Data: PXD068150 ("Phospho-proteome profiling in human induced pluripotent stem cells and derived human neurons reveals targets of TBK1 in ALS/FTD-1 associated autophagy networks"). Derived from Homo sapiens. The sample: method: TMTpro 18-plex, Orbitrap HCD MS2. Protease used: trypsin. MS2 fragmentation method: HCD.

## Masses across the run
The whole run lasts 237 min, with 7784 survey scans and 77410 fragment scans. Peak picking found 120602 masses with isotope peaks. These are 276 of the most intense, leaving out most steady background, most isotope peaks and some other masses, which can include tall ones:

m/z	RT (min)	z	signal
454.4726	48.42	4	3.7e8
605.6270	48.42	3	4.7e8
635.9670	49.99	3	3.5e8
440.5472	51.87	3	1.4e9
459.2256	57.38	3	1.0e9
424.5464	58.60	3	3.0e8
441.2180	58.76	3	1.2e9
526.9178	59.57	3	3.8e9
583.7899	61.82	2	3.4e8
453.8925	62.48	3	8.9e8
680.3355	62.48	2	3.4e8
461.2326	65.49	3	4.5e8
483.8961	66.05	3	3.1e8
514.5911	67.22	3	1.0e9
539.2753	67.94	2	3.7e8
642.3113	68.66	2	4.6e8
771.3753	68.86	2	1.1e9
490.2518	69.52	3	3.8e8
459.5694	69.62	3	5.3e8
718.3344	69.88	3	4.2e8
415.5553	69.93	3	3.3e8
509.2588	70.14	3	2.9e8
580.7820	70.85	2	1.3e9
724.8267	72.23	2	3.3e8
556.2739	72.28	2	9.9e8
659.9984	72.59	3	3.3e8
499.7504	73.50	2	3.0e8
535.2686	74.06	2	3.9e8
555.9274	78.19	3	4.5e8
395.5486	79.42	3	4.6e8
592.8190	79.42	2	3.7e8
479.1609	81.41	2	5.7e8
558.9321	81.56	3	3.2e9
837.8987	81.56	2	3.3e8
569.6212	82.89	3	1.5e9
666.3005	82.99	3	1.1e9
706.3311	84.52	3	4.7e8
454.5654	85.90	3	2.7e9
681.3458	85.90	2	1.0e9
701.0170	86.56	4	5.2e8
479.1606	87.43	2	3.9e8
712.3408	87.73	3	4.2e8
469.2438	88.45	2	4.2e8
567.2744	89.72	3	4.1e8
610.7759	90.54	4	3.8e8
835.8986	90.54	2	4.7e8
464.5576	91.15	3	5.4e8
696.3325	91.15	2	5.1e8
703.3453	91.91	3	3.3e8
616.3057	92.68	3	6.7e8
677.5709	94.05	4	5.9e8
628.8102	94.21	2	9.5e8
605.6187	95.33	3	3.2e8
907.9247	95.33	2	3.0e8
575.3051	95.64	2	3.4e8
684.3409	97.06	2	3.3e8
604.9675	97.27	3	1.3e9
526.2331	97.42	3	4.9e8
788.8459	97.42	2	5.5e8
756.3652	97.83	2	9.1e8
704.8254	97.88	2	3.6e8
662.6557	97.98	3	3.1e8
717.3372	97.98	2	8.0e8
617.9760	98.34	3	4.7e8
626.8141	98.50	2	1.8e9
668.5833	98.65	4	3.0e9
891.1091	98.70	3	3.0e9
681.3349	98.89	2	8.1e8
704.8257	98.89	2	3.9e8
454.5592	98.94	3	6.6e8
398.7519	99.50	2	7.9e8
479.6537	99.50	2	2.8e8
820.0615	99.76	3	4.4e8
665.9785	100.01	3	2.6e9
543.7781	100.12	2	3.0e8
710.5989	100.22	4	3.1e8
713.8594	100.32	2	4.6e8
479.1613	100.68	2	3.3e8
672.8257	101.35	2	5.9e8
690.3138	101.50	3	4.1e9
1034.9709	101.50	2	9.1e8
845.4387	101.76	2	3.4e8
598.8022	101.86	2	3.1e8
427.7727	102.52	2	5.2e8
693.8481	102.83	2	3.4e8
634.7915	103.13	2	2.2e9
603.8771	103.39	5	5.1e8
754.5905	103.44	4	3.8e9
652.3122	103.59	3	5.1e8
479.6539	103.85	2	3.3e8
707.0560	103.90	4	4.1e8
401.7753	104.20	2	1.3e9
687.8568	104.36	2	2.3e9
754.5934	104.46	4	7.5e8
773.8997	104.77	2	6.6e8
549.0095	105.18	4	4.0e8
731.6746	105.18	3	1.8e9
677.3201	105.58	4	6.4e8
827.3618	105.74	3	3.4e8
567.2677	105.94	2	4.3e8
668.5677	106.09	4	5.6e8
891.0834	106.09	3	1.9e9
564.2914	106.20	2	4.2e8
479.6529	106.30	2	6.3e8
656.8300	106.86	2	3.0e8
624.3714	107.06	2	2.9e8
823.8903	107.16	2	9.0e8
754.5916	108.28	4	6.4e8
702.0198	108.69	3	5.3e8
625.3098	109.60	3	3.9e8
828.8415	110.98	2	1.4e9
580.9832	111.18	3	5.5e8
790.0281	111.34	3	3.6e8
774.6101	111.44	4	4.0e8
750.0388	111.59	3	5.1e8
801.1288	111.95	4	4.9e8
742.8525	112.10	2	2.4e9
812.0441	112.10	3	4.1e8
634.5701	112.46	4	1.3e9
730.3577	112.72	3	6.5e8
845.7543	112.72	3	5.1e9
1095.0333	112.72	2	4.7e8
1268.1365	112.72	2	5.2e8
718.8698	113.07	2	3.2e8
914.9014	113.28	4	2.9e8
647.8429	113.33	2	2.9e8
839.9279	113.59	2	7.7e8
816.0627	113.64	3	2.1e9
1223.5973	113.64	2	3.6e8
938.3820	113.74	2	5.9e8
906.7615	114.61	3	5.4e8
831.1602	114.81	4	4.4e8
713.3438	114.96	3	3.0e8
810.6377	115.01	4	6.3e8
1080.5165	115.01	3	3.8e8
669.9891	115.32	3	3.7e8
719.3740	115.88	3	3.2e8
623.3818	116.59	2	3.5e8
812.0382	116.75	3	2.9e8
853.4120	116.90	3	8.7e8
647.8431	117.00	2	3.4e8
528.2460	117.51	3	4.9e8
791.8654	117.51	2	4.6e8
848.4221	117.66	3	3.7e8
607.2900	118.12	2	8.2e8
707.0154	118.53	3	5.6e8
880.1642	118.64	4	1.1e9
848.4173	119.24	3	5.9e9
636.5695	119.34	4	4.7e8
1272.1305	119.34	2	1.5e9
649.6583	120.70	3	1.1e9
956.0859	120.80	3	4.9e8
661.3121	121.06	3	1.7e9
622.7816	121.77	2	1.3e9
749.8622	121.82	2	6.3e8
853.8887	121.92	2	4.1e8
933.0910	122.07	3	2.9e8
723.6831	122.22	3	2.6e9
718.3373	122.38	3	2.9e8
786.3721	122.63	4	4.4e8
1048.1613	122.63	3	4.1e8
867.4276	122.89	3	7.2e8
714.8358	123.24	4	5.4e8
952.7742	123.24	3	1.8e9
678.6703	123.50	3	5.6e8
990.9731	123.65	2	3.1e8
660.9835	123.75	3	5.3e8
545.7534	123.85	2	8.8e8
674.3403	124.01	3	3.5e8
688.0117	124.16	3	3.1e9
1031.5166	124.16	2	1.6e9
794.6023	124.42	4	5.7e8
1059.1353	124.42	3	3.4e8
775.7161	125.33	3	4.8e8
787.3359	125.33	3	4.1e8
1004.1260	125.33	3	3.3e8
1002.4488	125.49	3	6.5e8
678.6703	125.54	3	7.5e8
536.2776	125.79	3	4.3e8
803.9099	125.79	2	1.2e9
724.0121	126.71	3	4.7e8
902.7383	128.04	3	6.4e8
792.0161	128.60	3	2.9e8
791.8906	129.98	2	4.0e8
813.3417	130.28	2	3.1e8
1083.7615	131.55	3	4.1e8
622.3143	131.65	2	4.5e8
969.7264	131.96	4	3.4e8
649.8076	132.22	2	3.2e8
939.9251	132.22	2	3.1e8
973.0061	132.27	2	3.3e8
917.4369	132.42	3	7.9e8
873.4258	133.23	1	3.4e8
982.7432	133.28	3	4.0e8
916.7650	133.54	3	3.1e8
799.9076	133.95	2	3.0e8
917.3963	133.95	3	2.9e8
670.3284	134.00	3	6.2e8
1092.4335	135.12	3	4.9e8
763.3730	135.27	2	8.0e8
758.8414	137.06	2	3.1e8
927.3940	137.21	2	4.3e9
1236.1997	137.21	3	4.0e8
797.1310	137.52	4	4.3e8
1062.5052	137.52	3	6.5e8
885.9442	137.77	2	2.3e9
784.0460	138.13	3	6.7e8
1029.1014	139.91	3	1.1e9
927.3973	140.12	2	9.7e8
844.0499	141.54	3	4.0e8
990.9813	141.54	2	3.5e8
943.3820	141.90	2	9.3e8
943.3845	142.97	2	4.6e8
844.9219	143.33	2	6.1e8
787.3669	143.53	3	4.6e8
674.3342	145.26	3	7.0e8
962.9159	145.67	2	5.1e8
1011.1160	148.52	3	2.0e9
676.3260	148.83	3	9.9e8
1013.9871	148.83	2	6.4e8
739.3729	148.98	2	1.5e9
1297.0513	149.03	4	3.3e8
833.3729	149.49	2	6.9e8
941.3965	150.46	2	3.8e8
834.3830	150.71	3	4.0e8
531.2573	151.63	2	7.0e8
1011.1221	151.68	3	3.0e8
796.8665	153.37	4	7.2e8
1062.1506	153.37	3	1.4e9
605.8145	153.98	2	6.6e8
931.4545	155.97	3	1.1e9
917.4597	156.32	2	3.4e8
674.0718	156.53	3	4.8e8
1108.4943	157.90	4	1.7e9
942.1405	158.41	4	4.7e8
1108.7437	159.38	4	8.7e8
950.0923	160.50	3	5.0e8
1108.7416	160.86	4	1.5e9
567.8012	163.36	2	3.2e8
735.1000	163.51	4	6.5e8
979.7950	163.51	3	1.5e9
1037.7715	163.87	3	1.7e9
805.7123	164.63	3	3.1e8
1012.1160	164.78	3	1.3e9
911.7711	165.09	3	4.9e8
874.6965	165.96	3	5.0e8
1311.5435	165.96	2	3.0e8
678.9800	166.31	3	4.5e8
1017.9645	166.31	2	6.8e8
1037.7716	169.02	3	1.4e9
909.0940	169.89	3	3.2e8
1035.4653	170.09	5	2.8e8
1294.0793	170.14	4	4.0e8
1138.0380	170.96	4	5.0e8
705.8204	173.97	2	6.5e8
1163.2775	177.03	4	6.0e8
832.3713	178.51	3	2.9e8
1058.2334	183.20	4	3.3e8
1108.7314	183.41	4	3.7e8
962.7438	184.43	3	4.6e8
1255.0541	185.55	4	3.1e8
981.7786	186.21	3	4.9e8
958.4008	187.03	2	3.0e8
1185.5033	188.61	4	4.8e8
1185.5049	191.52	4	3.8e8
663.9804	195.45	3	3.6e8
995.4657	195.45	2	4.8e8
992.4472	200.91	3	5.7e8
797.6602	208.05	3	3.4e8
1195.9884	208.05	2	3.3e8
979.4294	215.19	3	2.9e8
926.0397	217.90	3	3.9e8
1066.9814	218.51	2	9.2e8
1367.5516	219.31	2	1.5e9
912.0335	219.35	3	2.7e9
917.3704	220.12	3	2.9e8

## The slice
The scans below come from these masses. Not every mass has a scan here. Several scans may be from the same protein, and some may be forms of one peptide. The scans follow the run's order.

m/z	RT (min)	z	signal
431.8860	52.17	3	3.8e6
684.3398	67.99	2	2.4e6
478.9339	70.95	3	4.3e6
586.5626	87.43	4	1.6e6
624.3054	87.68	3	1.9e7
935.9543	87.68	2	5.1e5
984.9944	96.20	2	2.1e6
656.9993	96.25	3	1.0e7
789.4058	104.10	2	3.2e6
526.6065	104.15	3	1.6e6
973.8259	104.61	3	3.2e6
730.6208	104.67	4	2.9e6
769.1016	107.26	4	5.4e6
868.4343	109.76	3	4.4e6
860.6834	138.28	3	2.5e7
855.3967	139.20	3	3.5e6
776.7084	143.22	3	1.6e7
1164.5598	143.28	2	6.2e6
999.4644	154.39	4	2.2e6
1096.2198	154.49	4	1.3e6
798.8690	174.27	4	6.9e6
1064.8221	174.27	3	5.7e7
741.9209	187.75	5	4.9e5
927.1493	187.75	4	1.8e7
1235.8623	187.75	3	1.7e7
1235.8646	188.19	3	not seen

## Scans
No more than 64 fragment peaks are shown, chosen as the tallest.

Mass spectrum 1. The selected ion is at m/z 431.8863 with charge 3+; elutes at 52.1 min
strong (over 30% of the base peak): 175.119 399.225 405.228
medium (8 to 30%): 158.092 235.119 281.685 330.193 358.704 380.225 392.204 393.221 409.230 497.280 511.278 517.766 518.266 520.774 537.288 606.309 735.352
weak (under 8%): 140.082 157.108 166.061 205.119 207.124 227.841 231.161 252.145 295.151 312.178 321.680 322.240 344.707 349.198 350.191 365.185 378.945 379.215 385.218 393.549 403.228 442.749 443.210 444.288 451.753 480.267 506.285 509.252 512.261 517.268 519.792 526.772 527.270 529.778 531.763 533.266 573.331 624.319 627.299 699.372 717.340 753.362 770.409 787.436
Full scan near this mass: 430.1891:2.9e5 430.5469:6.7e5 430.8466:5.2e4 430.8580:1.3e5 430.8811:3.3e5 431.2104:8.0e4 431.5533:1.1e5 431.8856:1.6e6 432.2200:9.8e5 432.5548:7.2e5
Interpreted peaks:
y1-H2O: 157.108
y1-NH3: 158.092
y1: 175.119
y3²⁺: 205.119
int PH-CO: 207.124
b1²⁺: 231.161
int PH: 235.119
y2-NH3: 295.151
y2: 312.178
b3-H3PO4²⁺: 330.193
b4-H3PO4²⁺: 358.704
y3-NH3: 392.204
precursor-H3PO4³⁺: 399.225
y3: 409.230
b6-H3PO4²⁺: 442.749
b5²⁺: 443.210
y4: 480.267
b7-H3PO4²⁺: 511.278
y5: 537.288
b2-NH3: 573.331
y6-H3PO4: 606.309
y7-H3PO4: 735.352
b5-H3PO4: 787.436
Suggested sequence: [TMTpro]-RES[Phospho]GAPHR
Estimated probability: 0.99
Alternatives: nothing close
Protein: USP6 N-terminal-like protein (USP6NL, Q92738)

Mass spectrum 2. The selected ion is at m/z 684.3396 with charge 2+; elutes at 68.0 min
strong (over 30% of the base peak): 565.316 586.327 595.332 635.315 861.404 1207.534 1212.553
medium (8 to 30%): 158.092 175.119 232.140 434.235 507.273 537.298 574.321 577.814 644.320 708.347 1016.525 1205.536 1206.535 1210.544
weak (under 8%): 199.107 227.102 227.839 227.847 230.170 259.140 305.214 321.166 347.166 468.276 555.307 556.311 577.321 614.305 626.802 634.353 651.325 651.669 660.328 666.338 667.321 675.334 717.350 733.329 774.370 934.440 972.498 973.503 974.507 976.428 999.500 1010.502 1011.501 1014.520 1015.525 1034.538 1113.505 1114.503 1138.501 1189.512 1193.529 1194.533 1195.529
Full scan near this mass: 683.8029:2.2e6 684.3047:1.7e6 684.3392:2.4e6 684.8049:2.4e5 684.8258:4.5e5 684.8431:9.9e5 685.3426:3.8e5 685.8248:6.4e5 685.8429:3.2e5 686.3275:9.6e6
Interpreted peaks:
y1-NH3: 158.092
y1: 175.119
y2-NH3: 259.140
whole tag: 305.214
y4: 434.235
b2: 507.273
b4: 651.325
y6: 660.328
precursor-H2O²⁺: 675.334
b5: 708.347
y7: 717.350
y8: 774.370
y9: 861.404
b7: 934.440
y10: 976.428
Suggested sequence: [TMTpro]-SDSGGPESATR
Estimated probability: 0.99
Alternatives: nothing close
Protein: Sal-like protein 1 (SALL1, Q9NSC2)

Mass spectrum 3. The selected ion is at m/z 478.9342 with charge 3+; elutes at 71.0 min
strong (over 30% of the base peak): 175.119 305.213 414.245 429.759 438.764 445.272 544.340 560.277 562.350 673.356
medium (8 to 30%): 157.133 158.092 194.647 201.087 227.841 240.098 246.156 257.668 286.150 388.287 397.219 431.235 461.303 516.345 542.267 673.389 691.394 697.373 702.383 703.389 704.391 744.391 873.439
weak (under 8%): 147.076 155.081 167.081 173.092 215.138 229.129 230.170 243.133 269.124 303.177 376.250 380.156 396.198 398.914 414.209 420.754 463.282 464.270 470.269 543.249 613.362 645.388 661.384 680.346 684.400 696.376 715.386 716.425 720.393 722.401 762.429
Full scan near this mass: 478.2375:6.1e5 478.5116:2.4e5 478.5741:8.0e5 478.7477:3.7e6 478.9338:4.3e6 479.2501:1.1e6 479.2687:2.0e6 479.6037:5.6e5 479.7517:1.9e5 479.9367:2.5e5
Interpreted peaks:
y1-NH3: 158.092
y1: 175.119
y2-NH3: 286.150
y2: 303.177
whole tag: 305.213
y3-NH3: 414.209
y3: 431.235
y4-H2O: 542.267
y4-NH3: 543.249
b2-H2O: 544.340
y4: 560.277
b2: 562.350
y5: 673.356
b3: 691.394
y6: 744.391
b4: 762.429
y7: 873.439
Suggested sequence: EK[TMTpro]EALEQQR
Estimated probability: 0.99
Alternatives: nothing close
Protein: SWI/SNF complex subunit SMARCC1 (SMARCC1, Q92922)

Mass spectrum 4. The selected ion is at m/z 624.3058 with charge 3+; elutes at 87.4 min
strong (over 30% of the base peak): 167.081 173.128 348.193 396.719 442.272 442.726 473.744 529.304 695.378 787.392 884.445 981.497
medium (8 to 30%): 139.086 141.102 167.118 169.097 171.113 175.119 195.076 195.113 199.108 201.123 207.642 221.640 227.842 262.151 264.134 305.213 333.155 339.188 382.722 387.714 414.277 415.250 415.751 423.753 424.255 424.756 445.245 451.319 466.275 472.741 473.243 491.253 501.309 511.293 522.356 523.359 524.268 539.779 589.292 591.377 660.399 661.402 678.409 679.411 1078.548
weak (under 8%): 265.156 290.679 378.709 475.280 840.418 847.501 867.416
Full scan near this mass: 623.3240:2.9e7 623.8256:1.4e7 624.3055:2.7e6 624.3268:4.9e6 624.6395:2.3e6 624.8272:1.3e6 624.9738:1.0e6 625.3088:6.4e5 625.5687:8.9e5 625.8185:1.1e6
Interpreted peaks:
int PP-CO: 167.118
int PT-CO: 171.113
y1: 175.119
int PP: 195.113
int PT: 199.108
b1²⁺: 221.640
y2: 262.151
b2²⁺: 265.156
whole tag: 305.213
b4-H3PO4²⁺: 348.193
b5-H3PO4²⁺: 396.719
a1: 414.277
b1: 442.272
y8²⁺: 442.726
b6-H3PO4²⁺: 445.245
y9²⁺: 491.253
a2: 501.309
b2-H2O: 511.293
b2: 529.304
y10²⁺: 539.779
y5: 589.292
b4-H3PO4: 695.378
y7: 787.392
y8-NH3: 867.416
y8: 884.445
y9: 981.497
y10: 1078.548
Suggested sequence: [TMTpro]-HSPS[Phospho]PPPPTPTESR
Estimated probability: 0.99
Alternatives: nothing close
Protein: SWI/SNF complex subunit SMARCC1 (SMARCC1, Q92922)

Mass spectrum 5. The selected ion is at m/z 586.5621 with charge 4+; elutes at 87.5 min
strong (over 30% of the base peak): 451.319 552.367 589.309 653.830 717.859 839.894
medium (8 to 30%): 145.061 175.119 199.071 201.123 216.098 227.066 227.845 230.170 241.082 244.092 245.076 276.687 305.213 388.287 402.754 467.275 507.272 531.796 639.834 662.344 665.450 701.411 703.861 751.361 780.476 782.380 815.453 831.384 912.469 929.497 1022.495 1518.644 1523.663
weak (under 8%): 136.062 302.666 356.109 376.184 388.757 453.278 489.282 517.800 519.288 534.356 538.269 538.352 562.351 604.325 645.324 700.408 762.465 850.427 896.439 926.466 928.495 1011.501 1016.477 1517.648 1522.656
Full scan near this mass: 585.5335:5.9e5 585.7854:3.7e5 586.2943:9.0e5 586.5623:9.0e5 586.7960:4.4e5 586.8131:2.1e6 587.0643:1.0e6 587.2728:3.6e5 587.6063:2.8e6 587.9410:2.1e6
Interpreted peaks:
int SQ: 216.098
int ED-H2O: 227.066
int ED: 245.076
y2²⁺: 276.687
whole tag: 305.213
b4²⁺: 402.754
y1: 451.319
b5²⁺: 467.275
y6²⁺: 519.288
b6²⁺: 531.796
y2-H2O: 534.356
y2: 552.367
int K[TMTpro]E: 562.351
b7²⁺: 589.309
b8²⁺: 653.830
y3: 665.450
b9²⁺: 717.859
y4-H2O: 762.465
y4: 780.476
b10²⁺: 782.380
b11-NH3²⁺: 831.384
b11²⁺: 839.894
b12²⁺: 896.439
Suggested sequence: RSQK[TMTpro]EEDEQEDLTK[TMTpro]
Estimated probability: 0.99
Alternatives: nothing close
Protein: SWI/SNF complex subunit SMARCC1 (SMARCC1, Q92922)

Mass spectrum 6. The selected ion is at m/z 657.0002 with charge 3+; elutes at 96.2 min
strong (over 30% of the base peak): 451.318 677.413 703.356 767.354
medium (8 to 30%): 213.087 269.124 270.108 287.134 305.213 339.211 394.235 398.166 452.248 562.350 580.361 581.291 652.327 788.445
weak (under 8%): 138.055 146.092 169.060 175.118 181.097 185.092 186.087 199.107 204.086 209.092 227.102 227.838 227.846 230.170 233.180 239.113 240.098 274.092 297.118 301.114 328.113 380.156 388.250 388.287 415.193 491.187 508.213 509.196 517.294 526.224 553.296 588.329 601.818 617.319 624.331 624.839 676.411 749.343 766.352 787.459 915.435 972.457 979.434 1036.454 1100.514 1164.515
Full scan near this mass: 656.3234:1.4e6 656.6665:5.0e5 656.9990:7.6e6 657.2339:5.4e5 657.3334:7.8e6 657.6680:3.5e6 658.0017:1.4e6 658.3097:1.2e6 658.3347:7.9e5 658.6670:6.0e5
Interpreted peaks:
int DP-CO: 185.092
int GQ: 186.087
int PE-CO: 199.107
int PE-H2O: 209.092
int DP: 213.087
int PE: 227.102
int PDG: 270.108
int DGQ: 301.114
whole tag: 305.213
int DPD: 328.113
y3²⁺: 339.211
y4-H2O²⁺: 394.235
int PDGQ: 398.166
y1: 451.318
b1: 452.248
b2-CH4SO: 517.294
int PDGQQ: 526.224
y7²⁺: 553.296
y2-H2O: 562.350
y2: 580.361
b2: 581.291
b3-CH4SO: 588.329
y8²⁺: 601.818
a3: 624.331
b3: 652.327
y3: 677.413
b4-CH4SO: 703.356
b4-H2O: 749.343
b4: 767.354
y4-H2O: 787.459
y4-NH3: 788.445
b6-CH4SO: 915.435
b7-CH4SO: 972.457
b6: 979.434
b7: 1036.454
b8-CH4SO: 1100.514
b8: 1164.515
Suggested sequence: [TMTpro]-M[Oxidation]EADPDGQQPEK[TMTpro]
Estimated probability: 0.99
Alternatives: nothing close
Protein: SWI/SNF complex subunit SMARCC1 (SMARCC1, Q92922)

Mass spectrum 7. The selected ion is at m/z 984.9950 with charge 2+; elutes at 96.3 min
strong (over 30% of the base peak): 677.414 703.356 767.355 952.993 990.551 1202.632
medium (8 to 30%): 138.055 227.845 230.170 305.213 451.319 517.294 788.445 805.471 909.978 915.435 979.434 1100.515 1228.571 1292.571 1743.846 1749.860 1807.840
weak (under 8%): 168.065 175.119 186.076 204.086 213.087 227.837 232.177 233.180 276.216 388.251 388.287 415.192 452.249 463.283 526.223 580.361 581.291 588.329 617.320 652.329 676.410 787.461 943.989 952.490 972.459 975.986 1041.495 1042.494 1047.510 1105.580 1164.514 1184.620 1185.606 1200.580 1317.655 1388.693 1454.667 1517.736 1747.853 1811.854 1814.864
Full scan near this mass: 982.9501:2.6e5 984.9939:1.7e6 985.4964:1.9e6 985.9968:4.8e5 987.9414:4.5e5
The same neutral mass as scan 6, in a different charge state and at about the same time. The peaks in common include that scan's b2, b3, b4, b6, b8, y1, y2 and y3.
Interpreted peaks:
int DP: 213.087
whole tag: 305.213
y1: 451.319
b1: 452.249
b2-CH4SO: 517.294
int PDGQQ: 526.223
y2: 580.361
b2: 581.291
b3-CH4SO: 588.329
b3: 652.329
y3: 677.414
b4-CH4SO: 703.356
b4: 767.355
y4-H2O: 787.461
y4-NH3: 788.445
y4: 805.471
b6-CH4SO: 915.435
precursor-CH4SO²⁺: 952.993
b7-CH4SO: 972.459
precursor-H2O²⁺: 975.986
b6: 979.434
y6: 990.551
b8-CH4SO: 1100.515
y7: 1105.580
b8: 1164.514
y8-H2O: 1184.620
y8-NH3: 1185.606
y8: 1202.632
b9-CH4SO: 1228.571
b9: 1292.571
y9: 1317.655
y10: 1388.693
b11-CH4SO: 1454.667
y11: 1517.736
Suggested sequence: [TMTpro]-M[Oxidation]EADPDGQQPEK[TMTpro]
Estimated probability: 0.99
Alternatives: nothing close
Protein: SWI/SNF complex subunit SMARCC1 (SMARCC1, Q92922)

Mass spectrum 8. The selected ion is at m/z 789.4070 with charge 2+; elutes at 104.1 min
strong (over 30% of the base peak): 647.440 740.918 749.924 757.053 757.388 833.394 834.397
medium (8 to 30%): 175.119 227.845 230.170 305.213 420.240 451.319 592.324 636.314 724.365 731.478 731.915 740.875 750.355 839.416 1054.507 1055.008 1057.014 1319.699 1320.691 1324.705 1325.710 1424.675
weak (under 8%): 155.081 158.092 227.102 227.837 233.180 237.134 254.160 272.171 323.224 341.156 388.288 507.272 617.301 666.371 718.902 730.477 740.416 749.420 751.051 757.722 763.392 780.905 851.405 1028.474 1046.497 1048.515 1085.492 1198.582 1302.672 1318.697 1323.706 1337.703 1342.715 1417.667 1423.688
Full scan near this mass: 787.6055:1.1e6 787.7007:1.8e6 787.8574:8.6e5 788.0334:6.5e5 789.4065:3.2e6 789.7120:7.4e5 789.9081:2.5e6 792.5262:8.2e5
Interpreted peaks:
whole tag: 305.213
b1: 420.240
y1: 451.319
b2: 507.272
b3: 636.314
y3: 647.440
y4-H3PO4: 730.477
precursor-H3PO4²⁺: 740.416
b4: 750.355
b5-H3PO4: 833.394
y6-NH3: 1054.507
Suggested sequence: [TMTpro]-DSENT[Phospho]PVK[TMTpro]
Estimated probability: 0.99
Alternatives: nothing close
Protein: SWI/SNF complex subunit SMARCC1 (SMARCC1, Q92922)

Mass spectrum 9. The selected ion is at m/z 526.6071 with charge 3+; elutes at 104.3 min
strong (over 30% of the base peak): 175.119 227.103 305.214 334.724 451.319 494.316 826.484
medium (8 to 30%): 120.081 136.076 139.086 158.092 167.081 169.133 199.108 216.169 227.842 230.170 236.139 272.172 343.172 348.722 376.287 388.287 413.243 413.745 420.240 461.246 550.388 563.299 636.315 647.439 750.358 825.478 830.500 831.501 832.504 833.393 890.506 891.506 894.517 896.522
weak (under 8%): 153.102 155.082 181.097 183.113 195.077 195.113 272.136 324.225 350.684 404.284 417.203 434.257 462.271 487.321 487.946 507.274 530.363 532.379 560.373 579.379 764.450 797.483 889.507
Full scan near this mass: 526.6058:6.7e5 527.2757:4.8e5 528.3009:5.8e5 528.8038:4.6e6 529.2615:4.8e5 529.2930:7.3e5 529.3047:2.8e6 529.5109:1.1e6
The same neutral mass as scan 8, in a different charge state and at about the same time. Recurring here: that scan's b1, b2, b3, b4, y1 and y3.
Interpreted peaks:
whole tag: 305.214
y3²⁺: 324.225
b1: 420.240
y1: 451.319
b2: 507.274
y2-H2O: 532.379
y2: 550.388
b3: 636.315
y3: 647.439
b4: 750.358
b5-H3PO4: 833.393
Suggested sequence: [TMTpro]-DSENT[Phospho]PVK[TMTpro]
Estimated probability: 0.99
Alternatives: nothing close
Protein: SWI/SNF complex subunit SMARCC1 (SMARCC1, Q92922)

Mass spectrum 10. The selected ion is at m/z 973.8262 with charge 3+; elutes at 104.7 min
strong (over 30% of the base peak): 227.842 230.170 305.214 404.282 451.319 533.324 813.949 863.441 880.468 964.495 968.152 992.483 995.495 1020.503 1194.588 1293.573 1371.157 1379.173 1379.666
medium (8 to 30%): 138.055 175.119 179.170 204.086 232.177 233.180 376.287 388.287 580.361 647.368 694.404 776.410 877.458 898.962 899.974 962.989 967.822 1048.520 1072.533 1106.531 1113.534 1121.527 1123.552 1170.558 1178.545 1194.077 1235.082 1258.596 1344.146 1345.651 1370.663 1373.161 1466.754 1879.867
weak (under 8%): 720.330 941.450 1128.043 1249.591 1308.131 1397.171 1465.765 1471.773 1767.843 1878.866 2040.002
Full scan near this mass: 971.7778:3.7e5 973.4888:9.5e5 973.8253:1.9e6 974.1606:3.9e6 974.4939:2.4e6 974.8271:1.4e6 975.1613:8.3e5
Interpreted peaks:
whole tag: 305.214
a1: 376.287
b1: 404.282
y1: 451.319
b2: 533.324
y2: 580.361
b3: 647.368
y3: 694.404
b4: 776.410
y9²⁺: 813.949
b10²⁺: 863.441
b5: 877.458
y5: 880.468
b11²⁺: 898.962
y11²⁺: 899.974
b12²⁺: 962.989
y12²⁺: 964.495
precursor-H2O³⁺: 967.822
precursor-NH3³⁺: 968.152
b6: 992.483
y6: 995.495
b13²⁺: 1020.503
y14²⁺: 1072.533
y7-NH3: 1106.531
b15²⁺: 1113.534
b7: 1121.527
y7: 1123.552
y15-H2O²⁺: 1128.043
b16²⁺: 1170.558
b8: 1178.545
y16²⁺: 1194.077
y8: 1194.588
b17²⁺: 1235.082
y17-H2O²⁺: 1249.591
y17²⁺: 1258.596
b9: 1293.573
b13: 2040.002
Suggested sequence: [TMTpro]-VENETDEGDK[TMTpro]AQDGENEK[TMTpro]
Estimated probability: 0.99
Alternatives: nothing close
Protein: SWI/SNF complex subunit SMARCC1 (SMARCC1, Q92922)

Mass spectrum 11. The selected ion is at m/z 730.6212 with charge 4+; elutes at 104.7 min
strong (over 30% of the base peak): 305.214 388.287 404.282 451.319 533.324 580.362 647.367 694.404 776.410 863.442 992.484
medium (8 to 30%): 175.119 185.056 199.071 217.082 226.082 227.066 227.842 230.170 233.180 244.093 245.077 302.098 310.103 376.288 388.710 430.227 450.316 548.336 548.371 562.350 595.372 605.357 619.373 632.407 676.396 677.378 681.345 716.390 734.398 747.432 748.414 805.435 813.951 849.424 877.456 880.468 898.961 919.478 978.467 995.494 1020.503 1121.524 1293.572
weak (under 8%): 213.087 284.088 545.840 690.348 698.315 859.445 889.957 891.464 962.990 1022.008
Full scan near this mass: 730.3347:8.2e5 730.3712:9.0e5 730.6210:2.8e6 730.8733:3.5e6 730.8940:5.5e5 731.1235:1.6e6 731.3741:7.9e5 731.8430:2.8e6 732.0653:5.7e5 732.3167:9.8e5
The same neutral mass as scan 10, in a different charge state and at about the same time. Recurring here: that scan's b12²⁺, b13²⁺, y1, y2, y3, y5, y6 and y9²⁺.
Interpreted peaks:
int TD-H2O: 199.071
int TD: 217.082
int EN-H2O: 226.082
int DE-H2O: 227.066
int EN: 244.093
int DE: 245.077
int DEG-H2O: 284.088
int DEG: 302.098
whole tag: 305.214
a1: 376.288
b1: 404.282
y1: 451.319
b2: 533.324
int DK[TMTpro]: 548.336
y2-H2O: 562.350
y2: 580.362
int GDK[TMTpro]: 605.357
a3: 619.373
int K[TMTpro]AQ: 632.407
b3: 647.367
y3-H2O: 676.396
y3-NH3: 677.378
y3: 694.404
int EGDK[TMTpro]: 734.398
int DK[TMTpro]AQ: 747.432
a4: 748.414
b4: 776.410
y4-H2O: 805.435
y9²⁺: 813.951
b5-H2O: 859.445
b10²⁺: 863.442
b5: 877.456
y5: 880.468
b11-H2O²⁺: 889.957
y11-NH3²⁺: 891.464
b11²⁺: 898.961
b12²⁺: 962.990
y6-NH3: 978.467
b6: 992.484
y6: 995.494
b13²⁺: 1020.503
y13²⁺: 1022.008
b7: 1121.524
b9: 1293.572
Suggested sequence: [TMTpro]-VENETDEGDK[TMTpro]AQDGENEK[TMTpro]
Estimated probability: 0.99
Alternatives: nothing close
Protein: SWI/SNF complex subunit SMARCC1 (SMARCC1, Q92922)

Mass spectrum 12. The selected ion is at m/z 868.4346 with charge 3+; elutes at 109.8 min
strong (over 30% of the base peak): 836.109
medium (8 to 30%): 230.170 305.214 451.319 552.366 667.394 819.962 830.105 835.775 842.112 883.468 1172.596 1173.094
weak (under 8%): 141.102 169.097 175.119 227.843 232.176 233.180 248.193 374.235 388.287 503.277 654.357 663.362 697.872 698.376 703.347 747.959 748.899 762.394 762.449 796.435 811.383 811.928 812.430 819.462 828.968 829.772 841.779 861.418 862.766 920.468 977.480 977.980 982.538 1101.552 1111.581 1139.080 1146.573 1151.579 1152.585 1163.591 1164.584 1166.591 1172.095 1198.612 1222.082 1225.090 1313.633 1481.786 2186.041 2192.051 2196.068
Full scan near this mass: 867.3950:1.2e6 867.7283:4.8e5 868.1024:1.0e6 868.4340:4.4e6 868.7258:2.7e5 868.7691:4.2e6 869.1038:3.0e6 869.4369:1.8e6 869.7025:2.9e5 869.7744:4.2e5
Interpreted peaks:
whole tag: 305.214
y1: 451.319
b2-H3PO4: 503.277
y2: 552.366
b6-H3PO4²⁺: 654.357
y3: 667.394
b7-H3PO4²⁺: 697.872
b7-H3PO4²⁺+i: 698.376
b6²⁺: 703.347
b8-H3PO4²⁺: 762.394
y4: 796.435
b8²⁺: 811.383
b9-H3PO4²⁺: 811.928
b9-H3PO4²⁺+i: 812.430
precursor-H3PO4³⁺: 835.775
precursor-NH3³⁺: 862.766
y5: 883.468
b12-H3PO4²⁺: 977.480
b12-H3PO4²⁺+i: 977.980
y6: 982.538
y7: 1111.581
y8: 1198.612
y9: 1313.633
Suggested sequence: [TMTpro]-S[Phospho]EK[TMTpro]EQDSEVSEDTK[TMTpro]
Estimated probability: 0.99
Alternatives: nothing close
Protein: SWI/SNF complex subunit SMARCC1 (SMARCC1, Q92922)

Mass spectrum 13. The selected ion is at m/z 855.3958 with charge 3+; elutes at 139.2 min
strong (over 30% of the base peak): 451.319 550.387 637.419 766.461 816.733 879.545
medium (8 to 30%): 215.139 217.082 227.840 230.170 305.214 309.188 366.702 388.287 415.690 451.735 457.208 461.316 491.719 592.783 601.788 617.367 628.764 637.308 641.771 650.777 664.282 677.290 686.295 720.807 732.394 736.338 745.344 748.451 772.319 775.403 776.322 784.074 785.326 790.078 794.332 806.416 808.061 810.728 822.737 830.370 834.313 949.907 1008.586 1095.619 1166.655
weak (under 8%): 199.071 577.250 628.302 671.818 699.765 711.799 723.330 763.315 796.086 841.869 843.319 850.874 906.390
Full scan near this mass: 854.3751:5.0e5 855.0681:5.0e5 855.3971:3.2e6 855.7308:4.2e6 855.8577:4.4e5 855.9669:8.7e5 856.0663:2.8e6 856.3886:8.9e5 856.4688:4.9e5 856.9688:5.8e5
Interpreted peaks:
int SE-H2O: 199.071
int SE: 217.082
whole tag: 305.214
b3-H3PO4²⁺: 309.188
b4-H3PO4²⁺: 366.702
b4²⁺: 415.690
y1: 451.319
b5-H3PO4²⁺: 457.208
b1: 461.316
y2: 550.387
b3-H3PO4: 617.367
y3: 637.419
b9-H3PO4²⁺: 650.777
b10-H3PO4²⁺: 686.295
b9²⁺: 699.765
b4-H3PO4: 732.394
y4-H2O: 748.451
y4: 766.461
b12-H3PO4²⁺: 794.332
precursor-H3PO4³⁺: 822.737
b4: 830.370
b12-H2O²⁺: 834.313
b12²⁺: 843.319
b13-H3PO4²⁺: 850.874
y5: 879.545
y6: 1008.586
y7: 1095.619
y8: 1166.655
Suggested sequence: [TMTpro]-RS[Phospho]SDT[Phospho]SGNEASEIESVK[TMTpro]
Estimated probability: 0.50
Alternatives: [TMTpro]-RSS[Phospho]DT[Phospho]SGNEASEIESVK[TMTpro] (0.35); [TMTpro]-RS[Phospho]SDTS[Phospho]GNEASEIESVK[TMTpro] (0.05); [TMTpro]-RSS[Phospho]DTS[Phospho]GNEASEIESVK[TMTpro] (0.05)
Protein: Centromere protein U (CENPU, Q71F23)

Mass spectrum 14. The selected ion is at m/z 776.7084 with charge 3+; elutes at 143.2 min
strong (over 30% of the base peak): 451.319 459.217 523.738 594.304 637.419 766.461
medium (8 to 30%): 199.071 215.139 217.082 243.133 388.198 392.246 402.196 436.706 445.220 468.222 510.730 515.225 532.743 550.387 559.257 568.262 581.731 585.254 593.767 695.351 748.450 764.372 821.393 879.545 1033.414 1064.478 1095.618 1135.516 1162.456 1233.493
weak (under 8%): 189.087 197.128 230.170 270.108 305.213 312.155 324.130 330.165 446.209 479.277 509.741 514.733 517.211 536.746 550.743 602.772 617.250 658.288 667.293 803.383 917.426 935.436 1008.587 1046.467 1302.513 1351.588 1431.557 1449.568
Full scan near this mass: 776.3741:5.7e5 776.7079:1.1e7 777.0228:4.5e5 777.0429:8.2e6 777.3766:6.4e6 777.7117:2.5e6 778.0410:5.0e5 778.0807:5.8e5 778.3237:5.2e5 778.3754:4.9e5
Interpreted peaks:
int DT-CO: 189.087
int DT-H2O: 199.071
int EI-CO: 215.139
int DT: 217.082
int EI: 243.133
whole tag: 305.213
int SEI-H2O: 312.155
int SEI: 330.165
b1: 392.246
y1: 451.319
b2: 479.277
y2: 550.387
b3: 594.304
y3: 637.419
b4: 695.351
y4-H2O: 748.450
b5-H3PO4: 764.372
y4: 766.461
b6-H3PO4: 821.393
y5: 879.545
b7-H3PO4: 935.436
y6: 1008.587
b7: 1033.414
b8-H3PO4: 1064.478
y7: 1095.618
b9-H3PO4: 1135.516
b8: 1162.456
b9: 1233.493
b10-H2O: 1302.513
b11-H3PO4: 1351.588
b11-H2O: 1431.557
b11: 1449.568
Suggested sequence: [TMTpro]-SSDTS[Phospho]GNEASEIESVK[TMTpro]
Estimated probability: 0.98
Alternatives: nothing close
Protein: Centromere protein U (CENPU, Q71F23)

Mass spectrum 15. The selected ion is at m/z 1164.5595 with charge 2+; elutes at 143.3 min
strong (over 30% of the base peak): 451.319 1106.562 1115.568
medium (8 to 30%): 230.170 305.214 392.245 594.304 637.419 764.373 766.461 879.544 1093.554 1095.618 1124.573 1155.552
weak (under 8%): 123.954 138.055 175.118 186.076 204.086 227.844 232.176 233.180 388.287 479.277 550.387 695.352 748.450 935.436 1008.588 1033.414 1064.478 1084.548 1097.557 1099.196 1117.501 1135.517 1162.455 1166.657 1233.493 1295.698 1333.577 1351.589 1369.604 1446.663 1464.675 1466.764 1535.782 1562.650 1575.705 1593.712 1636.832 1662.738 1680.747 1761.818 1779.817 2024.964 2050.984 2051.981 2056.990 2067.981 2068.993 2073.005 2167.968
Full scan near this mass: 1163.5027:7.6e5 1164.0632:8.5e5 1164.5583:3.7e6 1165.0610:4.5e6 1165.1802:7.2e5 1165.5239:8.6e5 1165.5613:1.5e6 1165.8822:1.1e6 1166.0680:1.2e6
Same neutral mass as scan 14, at another charge and at about the same time. The peaks in common include that scan's b9, y1, y2, y3, y4, y5, y6 and y7.
Interpreted peaks:
whole tag: 305.214
b1: 392.245
y1: 451.319
b2: 479.277
y2: 550.387
b3: 594.304
y3: 637.419
b4: 695.352
y4-H2O: 748.450
b5-H3PO4: 764.373
y4: 766.461
y5: 879.544
b7-H3PO4: 935.436
y6: 1008.588
b7: 1033.414
b8-H3PO4: 1064.478
y7: 1095.618
precursor-H3PO4²⁺: 1115.568
b9-H3PO4: 1135.517
precursor-H2O²⁺: 1155.552
b8: 1162.455
y8: 1166.657
b9: 1233.493
y9: 1295.698
b11-H3PO4: 1351.589
b12-H3PO4: 1464.675
y11: 1466.764
y12-H3PO4: 1535.782
b12: 1562.650
b13-H3PO4: 1593.712
y13-H3PO4: 1636.832
b14-H3PO4: 1680.747
b15-H3PO4: 1779.817
Suggested sequence: [TMTpro]-SSDTS[Phospho]GNEASEIESVK[TMTpro]
Estimated probability: 0.99
Alternatives: nothing close
Protein: Centromere protein U (CENPU, Q71F23)

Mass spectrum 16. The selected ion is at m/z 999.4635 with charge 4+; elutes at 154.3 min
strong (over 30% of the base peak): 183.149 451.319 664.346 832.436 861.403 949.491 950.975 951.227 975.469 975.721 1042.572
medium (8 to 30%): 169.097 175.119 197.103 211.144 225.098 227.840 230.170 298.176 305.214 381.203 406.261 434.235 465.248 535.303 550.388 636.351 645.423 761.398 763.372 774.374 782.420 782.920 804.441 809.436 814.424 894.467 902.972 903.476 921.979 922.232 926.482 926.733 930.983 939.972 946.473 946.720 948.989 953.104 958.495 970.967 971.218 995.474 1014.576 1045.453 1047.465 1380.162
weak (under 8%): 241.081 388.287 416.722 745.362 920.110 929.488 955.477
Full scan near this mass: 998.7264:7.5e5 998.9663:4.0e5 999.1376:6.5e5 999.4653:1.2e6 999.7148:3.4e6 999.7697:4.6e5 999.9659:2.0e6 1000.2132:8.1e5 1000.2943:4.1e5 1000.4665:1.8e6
Compared with scan 2, the neutral mass is about 2627.16 Da heavier. The peaks in common include that scan's y1, y4, y8 and y9.
Interpreted peaks:
y1: 175.119
int PIS: 298.176
whole tag: 305.214
b1: 406.261
y4: 434.235
b2: 535.303
a3: 636.351
b3: 664.346
b4: 761.398
y8: 774.374
b12²⁺: 782.420
b12²⁺+i: 782.920
a5: 804.441
b5-H2O: 814.424
b5: 832.436
y9: 861.403
b15-H3PO4²⁺: 902.972
b15-H3PO4²⁺+i: 903.476
b6: 929.488
a7: 1014.576
b7: 1042.572
y11-H3PO4: 1045.453
Suggested sequence: [TMTpro]-TEEPAPIPISHSATS[Phospho]PPGS[Phospho]VK[TMTpro]S[Phospho]DSGGPESATR
Estimated probability: 0.55
Alternatives: [TMTpro]-TEEPAPIPISHSAT[Phospho]SPPGS[Phospho]VK[TMTpro]S[Phospho]DSGGPESATR (0.05)
Protein: Sal-like protein 1 (SALL1, Q9NSC2), if the peptide is right

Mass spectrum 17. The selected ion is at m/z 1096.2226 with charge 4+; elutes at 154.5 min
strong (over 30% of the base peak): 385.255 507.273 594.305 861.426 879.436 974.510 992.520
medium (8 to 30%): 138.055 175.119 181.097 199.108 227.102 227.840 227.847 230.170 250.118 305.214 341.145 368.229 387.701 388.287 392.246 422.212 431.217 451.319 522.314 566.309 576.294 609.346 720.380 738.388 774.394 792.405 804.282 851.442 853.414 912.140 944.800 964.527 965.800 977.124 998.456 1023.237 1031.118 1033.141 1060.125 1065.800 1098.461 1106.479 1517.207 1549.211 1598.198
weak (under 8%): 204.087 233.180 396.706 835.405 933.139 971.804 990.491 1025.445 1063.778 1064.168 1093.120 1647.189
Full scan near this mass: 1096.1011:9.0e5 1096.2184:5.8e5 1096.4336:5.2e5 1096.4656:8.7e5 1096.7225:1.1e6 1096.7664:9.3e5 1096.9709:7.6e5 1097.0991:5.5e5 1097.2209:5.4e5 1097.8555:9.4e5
Interpreted peaks:
y1: 175.119
int PT-H2O: 181.097
int PT: 199.108
int PE: 227.102
whole tag: 305.214
int PEN: 341.145
y3-NH3: 368.229
y3: 385.255
b1: 392.246
b2: 507.273
y4: 522.314
a3: 566.309
b3-H2O: 576.294
b3: 594.305
y5: 609.346
y6-H2O: 720.380
y6: 738.388
b5-H2O: 774.394
b5: 792.405
y7-H2O: 835.405
a6: 851.442
y7: 853.414
b6-H2O: 861.426
b6: 879.436
a7: 964.527
b7-H2O: 974.510
b7: 992.520
Suggested sequence: [TMTpro]-SDSPTSLPENNM[Oxidation]SDVSQLK[TMTpro]S[Phospho]EES[Phospho]S[Phospho]DDESHPLR
Estimated probability: 0.10
Alternatives: [TMTpro]-SDSPTSLPENNM[Oxidation]SDVS[Phospho]QLK[TMTpro]SEES[Phospho]S[Phospho]DDESHPLR (0.10); [TMTpro]-SDSPTSLPENNM[Oxidation]S[Phospho]DVSQLK[TMTpro]SEES[Phospho]S[Phospho]DDESHPLR (0.10); [TMTpro]-SDSPTSLPENNM[Oxidation]SDVS[Phospho]QLK[TMTpro]S[Phospho]EES[Phospho]SDDESHPLR (0.10)
Protein: Exonuclease 1 (EXO1, Q9UQ84), if the peptide is right

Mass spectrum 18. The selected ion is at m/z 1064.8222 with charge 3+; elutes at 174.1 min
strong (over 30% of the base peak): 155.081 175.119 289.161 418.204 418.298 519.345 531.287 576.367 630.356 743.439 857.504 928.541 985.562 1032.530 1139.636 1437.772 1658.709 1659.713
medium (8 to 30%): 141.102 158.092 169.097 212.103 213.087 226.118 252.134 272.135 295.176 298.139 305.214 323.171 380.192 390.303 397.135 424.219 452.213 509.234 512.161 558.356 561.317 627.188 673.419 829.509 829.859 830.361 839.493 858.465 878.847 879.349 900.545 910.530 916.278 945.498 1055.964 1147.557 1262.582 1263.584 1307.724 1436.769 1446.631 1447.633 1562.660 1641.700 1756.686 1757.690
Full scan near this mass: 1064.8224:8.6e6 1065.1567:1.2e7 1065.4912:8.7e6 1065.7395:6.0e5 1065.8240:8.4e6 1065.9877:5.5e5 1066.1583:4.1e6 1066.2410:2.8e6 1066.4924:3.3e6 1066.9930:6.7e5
Interpreted peaks:
int PA-CO: 141.102
int GP: 155.081
y1-NH3: 158.092
int PA: 169.097
y1: 175.119
int GPG: 212.103
int PD: 213.087
int AGP: 226.118
int GPP: 252.134
y2-NH3: 272.135
y2: 289.161
int PAE: 298.139
whole tag: 305.214
int PGPA: 323.171
a1: 390.303
y3: 418.204
b1: 418.298
int PGPAE: 452.213
b2: 519.345
y4: 531.287
b3-H2O: 558.356
b3: 576.367
y5: 630.356
b4: 673.419
y6: 743.439
a6: 829.509
y15-H3PO4²⁺: 829.859
y15-H3PO4²⁺+i: 830.361
b6-H2O: 839.493
b6: 857.504
y7: 858.465
y15²⁺: 878.847
y15²⁺+i: 879.349
a7: 900.545
b7-H2O: 910.530
b7: 928.541
y8: 945.498
b8: 985.562
y9: 1032.530
b10: 1139.636
y10: 1147.557
y11: 1262.582
y11+i: 1263.584
b12: 1307.724
b13: 1436.769
b13+i: 1437.772
y13-H3PO4: 1446.631
y13-H3PO4+i: 1447.633
y15-H3PO4: 1658.709
y15-H3PO4+i: 1659.713
y15: 1756.686
y15+i: 1757.690
Suggested sequence: [TMTpro]-LTGPPSAGPGPAEPDS[Phospho]DDDSSDLVIENR
Estimated probability: 0.99
Alternatives: nothing close
Protein: Partitioning defective 6 homolog alpha (PARD6A, Q9NPB6)

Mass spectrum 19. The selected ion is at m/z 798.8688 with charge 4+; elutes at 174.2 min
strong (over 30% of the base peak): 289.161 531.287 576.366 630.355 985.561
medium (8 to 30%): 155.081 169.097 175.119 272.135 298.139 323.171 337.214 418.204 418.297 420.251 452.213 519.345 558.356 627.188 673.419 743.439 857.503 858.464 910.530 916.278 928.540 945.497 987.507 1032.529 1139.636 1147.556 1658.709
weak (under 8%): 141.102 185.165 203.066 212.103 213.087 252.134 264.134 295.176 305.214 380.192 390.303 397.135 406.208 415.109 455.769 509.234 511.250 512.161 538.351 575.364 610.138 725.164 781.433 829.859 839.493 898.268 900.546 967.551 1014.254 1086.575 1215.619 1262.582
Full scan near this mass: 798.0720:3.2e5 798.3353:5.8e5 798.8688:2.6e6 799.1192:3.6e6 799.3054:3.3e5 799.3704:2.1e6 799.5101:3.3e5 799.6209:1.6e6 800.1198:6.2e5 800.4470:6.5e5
Same neutral mass as scan 18, at another charge and at about the same time. The peaks in common include that scan's y4, y5, y6, y7, y8, y9, y10 and y11.
Interpreted peaks:
int PA-CO: 141.102
int GP: 155.081
int PA: 169.097
y1: 175.119
int DS: 203.066
int GPG: 212.103
int PD: 213.087
int GPP: 252.134
y2-NH3: 272.135
y2: 289.161
int PAE: 298.139
whole tag: 305.214
int PGPA: 323.171
a1: 390.303
y3: 418.204
b1: 418.297
int PGPAE: 452.213
b2: 519.345
y4: 531.287
b3-H2O: 558.356
b3: 576.366
int PDS[Phospho]DD: 610.138
y5: 630.355
b4: 673.419
int PDS[Phospho]DDD: 725.164
y6: 743.439
y15-H3PO4²⁺: 829.859
b6-H2O: 839.493
b6: 857.503
y7: 858.464
a7: 900.546
b7-H2O: 910.530
b7: 928.540
y8: 945.497
b8-H2O: 967.551
b8: 985.561
y9: 1032.529
b10: 1139.636
y10: 1147.556
y11: 1262.582
y15-H3PO4: 1658.709
Suggested sequence: [TMTpro]-LTGPPSAGPGPAEPDS[Phospho]DDDSSDLVIENR
Estimated probability: 0.99
Alternatives: nothing close
Protein: Partitioning defective 6 homolog alpha (PARD6A, Q9NPB6)

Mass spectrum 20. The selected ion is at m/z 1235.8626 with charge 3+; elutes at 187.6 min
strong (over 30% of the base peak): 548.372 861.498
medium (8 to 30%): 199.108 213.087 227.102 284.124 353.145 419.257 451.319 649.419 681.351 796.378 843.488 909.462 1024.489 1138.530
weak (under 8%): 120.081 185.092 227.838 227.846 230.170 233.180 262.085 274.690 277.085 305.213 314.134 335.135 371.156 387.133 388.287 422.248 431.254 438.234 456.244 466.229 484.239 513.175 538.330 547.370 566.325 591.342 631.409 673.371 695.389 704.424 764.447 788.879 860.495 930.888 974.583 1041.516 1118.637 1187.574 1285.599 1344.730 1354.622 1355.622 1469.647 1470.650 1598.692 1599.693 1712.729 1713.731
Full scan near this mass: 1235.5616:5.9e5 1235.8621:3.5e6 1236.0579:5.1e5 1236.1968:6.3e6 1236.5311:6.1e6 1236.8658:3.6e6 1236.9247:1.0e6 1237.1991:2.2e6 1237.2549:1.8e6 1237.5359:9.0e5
Interpreted peaks:
imm F: 120.081
int PD-CO: 185.092
int TP: 199.108
int PD: 213.087
int PE: 227.102
int NM[Oxidation]: 262.085
y2²⁺: 274.690
int M[Oxidation]E: 277.085
int PEG: 284.124
whole tag: 305.213
int PDT: 314.134
int PEGS: 371.156
int C[Carbamidomethyl]PE: 387.133
b1: 419.257
y5-H2O²⁺: 422.248
y5²⁺: 431.254
y1: 451.319
int PEGSI: 484.239
a2: 538.330
y2: 548.372
b2: 566.325
y3-H2O: 631.409
y3: 649.419
b3: 681.351
y4: 764.447
b4: 796.378
y5-H2O: 843.488
y5: 861.498
b5: 909.462
y6: 974.583
b6: 1024.489
y8: 1118.637
b7: 1138.530
b8: 1285.599
y10: 1344.730
b9-H3PO4: 1354.622
b9-H3PO4+i: 1355.622
b10-H3PO4: 1469.647
b10-H3PO4+i: 1470.650
b11-H3PO4: 1598.692
b11-H3PO4+i: 1599.693
b12-H3PO4: 1712.729
b12-H3PO4+i: 1713.731
Suggested sequence: [TMTpro]-NFDDLDNFS[Phospho]DENM[Oxidation]EDC[Carbamidomethyl]PEGSIPDTPK[TMTpro]
Estimated probability: 0.99
Alternatives: nothing close
Protein: Sal-like protein 1 (SALL1, Q9NSC2)

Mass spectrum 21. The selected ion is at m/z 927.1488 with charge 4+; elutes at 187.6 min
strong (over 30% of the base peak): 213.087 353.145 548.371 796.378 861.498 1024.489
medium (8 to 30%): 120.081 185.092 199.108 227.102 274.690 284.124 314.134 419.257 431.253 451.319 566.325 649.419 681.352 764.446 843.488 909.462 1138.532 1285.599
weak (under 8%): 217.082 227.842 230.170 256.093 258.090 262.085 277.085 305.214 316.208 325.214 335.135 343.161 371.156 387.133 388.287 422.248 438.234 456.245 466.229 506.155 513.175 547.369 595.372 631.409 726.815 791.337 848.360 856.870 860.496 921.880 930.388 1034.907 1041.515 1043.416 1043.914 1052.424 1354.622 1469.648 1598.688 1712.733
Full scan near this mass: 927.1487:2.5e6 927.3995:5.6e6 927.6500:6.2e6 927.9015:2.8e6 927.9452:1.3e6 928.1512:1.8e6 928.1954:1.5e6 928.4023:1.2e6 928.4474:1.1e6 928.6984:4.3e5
Same neutral mass as scan 20, in a different charge state and at about the same time. Recurring here: that scan's b8, y1, y2, y2²⁺, y3, y4, y5 and y5²⁺.
Interpreted peaks:
imm F: 120.081
int PD-CO: 185.092
int TP: 199.108
int PD: 213.087
int DT: 217.082
int PE: 227.102
int C[Carbamidomethyl]P: 258.090
int NM[Oxidation]: 262.085
y2²⁺: 274.690
int M[Oxidation]E: 277.085
int PEG: 284.124
whole tag: 305.214
int PDT: 314.134
y3-H2O²⁺: 316.208
y3²⁺: 325.214
int LDN: 343.161
int PEGS: 371.156
int C[Carbamidomethyl]PE: 387.133
b1: 419.257
y5-H2O²⁺: 422.248
y5²⁺: 431.253
y1: 451.319
int DENM[Oxidation]: 506.155
y2: 548.371
b2: 566.325
y3-H2O: 631.409
y3: 649.419
b3: 681.352
y4: 764.446
b4: 796.378
y5-H2O: 843.488
y5: 861.498
b5: 909.462
b6: 1024.489
b7: 1138.532
b8: 1285.599
b9-H3PO4: 1354.622
b10-H3PO4: 1469.648
b11-H3PO4: 1598.688
b12-H3PO4: 1712.733
Suggested sequence: [TMTpro]-NFDDLDNFS[Phospho]DENM[Oxidation]EDC[Carbamidomethyl]PEGSIPDTPK[TMTpro]
Estimated probability: 0.99
Alternatives: nothing close
Protein: Sal-like protein 1 (SALL1, Q9NSC2)

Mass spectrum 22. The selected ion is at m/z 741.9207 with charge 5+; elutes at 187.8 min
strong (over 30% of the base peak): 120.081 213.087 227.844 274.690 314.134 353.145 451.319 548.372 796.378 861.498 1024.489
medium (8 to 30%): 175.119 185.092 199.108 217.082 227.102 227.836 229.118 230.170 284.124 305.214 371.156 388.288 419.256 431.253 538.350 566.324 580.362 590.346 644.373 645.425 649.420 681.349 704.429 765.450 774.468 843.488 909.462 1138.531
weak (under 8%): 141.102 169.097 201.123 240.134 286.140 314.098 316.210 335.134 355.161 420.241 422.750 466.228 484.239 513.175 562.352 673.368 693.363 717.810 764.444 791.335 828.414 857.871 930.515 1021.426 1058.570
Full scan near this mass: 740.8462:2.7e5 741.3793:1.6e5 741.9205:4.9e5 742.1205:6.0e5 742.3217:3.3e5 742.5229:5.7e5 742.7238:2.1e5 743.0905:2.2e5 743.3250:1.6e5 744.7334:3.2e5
Interpreted peaks:
imm F: 120.081
int PD-CO: 185.092
int TP: 199.108
int SI: 201.123
int PD: 213.087
int DT: 217.082
int PE: 227.102
int DL: 229.118
y2²⁺: 274.690
int PEG: 284.124
whole tag: 305.214
int PDT: 314.134
y3-H2O²⁺: 316.210
int PEGS: 371.156
b1: 419.256
y5²⁺: 431.253
y1: 451.319
int PEGSI: 484.239
y2: 548.372
b2: 566.324
y3: 649.420
b3: 681.349
y4: 764.444
b4: 796.378
y5-H2O: 843.488
y5: 861.498
b5: 909.462
b6: 1024.489
b7: 1138.531
Suggested sequence: [TMTpro]-NFDDLDNFS[Phospho]DENM[Oxidation]EDC[Carbamidomethyl]PEGSIPDTPK[TMTpro]
Estimated probability: 0.45
Alternatives: [TMTpro]-NFDDLDNFSDENM[Oxidation]EDC[Carbamidomethyl]PEGS[Phospho]IPDTPK[TMTpro] (0.40)
Protein: Sal-like protein 1 (SALL1, Q9NSC2)

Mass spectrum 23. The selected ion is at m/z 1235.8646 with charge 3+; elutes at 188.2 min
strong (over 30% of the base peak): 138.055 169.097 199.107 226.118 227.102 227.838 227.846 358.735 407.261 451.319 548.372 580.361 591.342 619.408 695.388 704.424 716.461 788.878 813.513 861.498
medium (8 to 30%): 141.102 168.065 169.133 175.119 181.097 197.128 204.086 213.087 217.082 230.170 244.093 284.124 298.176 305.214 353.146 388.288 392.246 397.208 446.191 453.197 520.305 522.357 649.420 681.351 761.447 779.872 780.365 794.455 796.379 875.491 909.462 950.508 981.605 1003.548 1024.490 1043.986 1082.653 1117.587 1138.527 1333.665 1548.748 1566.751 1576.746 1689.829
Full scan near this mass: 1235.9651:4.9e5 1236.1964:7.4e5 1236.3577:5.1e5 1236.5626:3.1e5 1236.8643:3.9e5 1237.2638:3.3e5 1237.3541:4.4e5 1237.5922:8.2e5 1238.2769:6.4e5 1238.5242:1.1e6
The same neutral mass as scan 21, in a different charge state. A modification may sit on another residue here, which would move the fragments between the two sites. Recurring here: that scan's b4, b5, b6, b7, y1, y2, y3 and y5.
Interpreted peaks:
int PEG: 284.124
whole tag: 305.214
y1: 451.319
y2: 548.372
y3: 649.420
b3: 681.351
b4: 796.379
y5: 861.498
b5: 909.462
b6: 1024.490
b7: 1138.527
Suggested sequence: [TMTpro]-NFDDLDNFSDENM[Oxidation]EDC[Carbamidomethyl]PEGS[Phospho]IPDTPK[TMTpro]
Estimated probability: 0.55
Alternatives: [TMTpro]-NFDDLDNFS[Phospho]DENM[Oxidation]EDC[Carbamidomethyl]PEGSIPDTPK[TMTpro] (0.35)
Protein: Sal-like protein 1 (SALL1, Q9NSC2)

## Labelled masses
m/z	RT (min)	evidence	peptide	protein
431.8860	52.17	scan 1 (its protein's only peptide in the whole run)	[TMTpro]-RES[Phospho]GAPHR	USP6NL (rests on one peptide)
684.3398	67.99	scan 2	[TMTpro]-SDSGGPESATR	SALL1
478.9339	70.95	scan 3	EK[TMTpro]EALEQQR	SMARCC1
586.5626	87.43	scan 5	RSQK[TMTpro]EEDEQEDLTK[TMTpro]	SMARCC1
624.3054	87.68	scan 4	[TMTpro]-HSPS[Phospho]PPPPTPTESR	SMARCC1
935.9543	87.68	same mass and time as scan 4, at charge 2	[TMTpro]-HSPS[Phospho]PPPPTPTESR	SMARCC1
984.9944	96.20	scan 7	[TMTpro]-M[Oxidation]EADPDGQQPEK[TMTpro]	SMARCC1
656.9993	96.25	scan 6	[TMTpro]-M[Oxidation]EADPDGQQPEK[TMTpro]	SMARCC1
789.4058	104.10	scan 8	[TMTpro]-DSENT[Phospho]PVK[TMTpro]	SMARCC1
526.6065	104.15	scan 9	[TMTpro]-DSENT[Phospho]PVK[TMTpro]	SMARCC1
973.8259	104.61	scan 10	[TMTpro]-VENETDEGDK[TMTpro]AQDGENEK[TMTpro]	SMARCC1
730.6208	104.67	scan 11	[TMTpro]-VENETDEGDK[TMTpro]AQDGENEK[TMTpro]	SMARCC1
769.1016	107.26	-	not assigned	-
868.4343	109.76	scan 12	[TMTpro]-S[Phospho]EK[TMTpro]EQDSEVSEDTK[TMTpro]	SMARCC1
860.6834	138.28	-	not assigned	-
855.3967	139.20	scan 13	[TMTpro]-RS[Phospho]SDT[Phospho]SGNEASEIESVK[TMTpro] (site uncertain)	CENPU
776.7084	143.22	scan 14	[TMTpro]-SSDTS[Phospho]GNEASEIESVK[TMTpro]	CENPU
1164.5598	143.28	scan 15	[TMTpro]-SSDTS[Phospho]GNEASEIESVK[TMTpro]	CENPU
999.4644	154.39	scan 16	[TMTpro]-TEEPAPIPISHSATS[Phospho]PPGS[Phospho]VK[TMTpro]S[Phospho]DSGGPESATR (uncertain)	SALL1, if the peptide is right
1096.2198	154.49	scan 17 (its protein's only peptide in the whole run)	[TMTpro]-SDSPTSLPENNM[Oxidation]SDVSQLK[TMTpro]S[Phospho]EES[Phospho]S[Phospho]DDESHPLR (only a guess)	EXO1, if the peptide is right (rests on one peptide)
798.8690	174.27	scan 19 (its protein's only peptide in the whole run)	[TMTpro]-LTGPPSAGPGPAEPDS[Phospho]DDDSSDLVIENR	PARD6A (rests on one peptide)
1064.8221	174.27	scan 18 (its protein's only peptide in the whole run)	[TMTpro]-LTGPPSAGPGPAEPDS[Phospho]DDDSSDLVIENR	PARD6A (rests on one peptide)
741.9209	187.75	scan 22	[TMTpro]-NFDDLDNFS[Phospho]DENM[Oxidation]EDC[Carbamidomethyl]PEGSIPDTPK[TMTpro] (site uncertain)	SALL1
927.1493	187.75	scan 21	[TMTpro]-NFDDLDNFS[Phospho]DENM[Oxidation]EDC[Carbamidomethyl]PEGSIPDTPK[TMTpro]	SALL1
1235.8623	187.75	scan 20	[TMTpro]-NFDDLDNFS[Phospho]DENM[Oxidation]EDC[Carbamidomethyl]PEGSIPDTPK[TMTpro]	SALL1
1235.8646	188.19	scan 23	[TMTpro]-NFDDLDNFSDENM[Oxidation]EDC[Carbamidomethyl]PEGS[Phospho]IPDTPK[TMTpro] (site uncertain)	SALL1

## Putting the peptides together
- Scans 2, 20, 21, 22 and 23: 2 peptides of Sal-like protein 1 (SALL1, Q9NSC2). These scans cover residues 593-603 and 817-842 of its 1324 residues. Scan 16 may belong here too.
- Scans 3, 4, 5, 6, 7, 8, 9, 10, 11 and 12: 7 peptides of SWI/SNF complex subunit SMARCC1 (SMARCC1, Q92922). These scans cover residues 327-340, 356-369, 394-401, 781-792, 797-814, 816-829 and 924-932 of its 1105 residues.
- Scans 13, 14 and 15: 2 peptides of Centromere protein U (CENPU, Q71F23). These scans cover residues 106-122 of its 418 residues.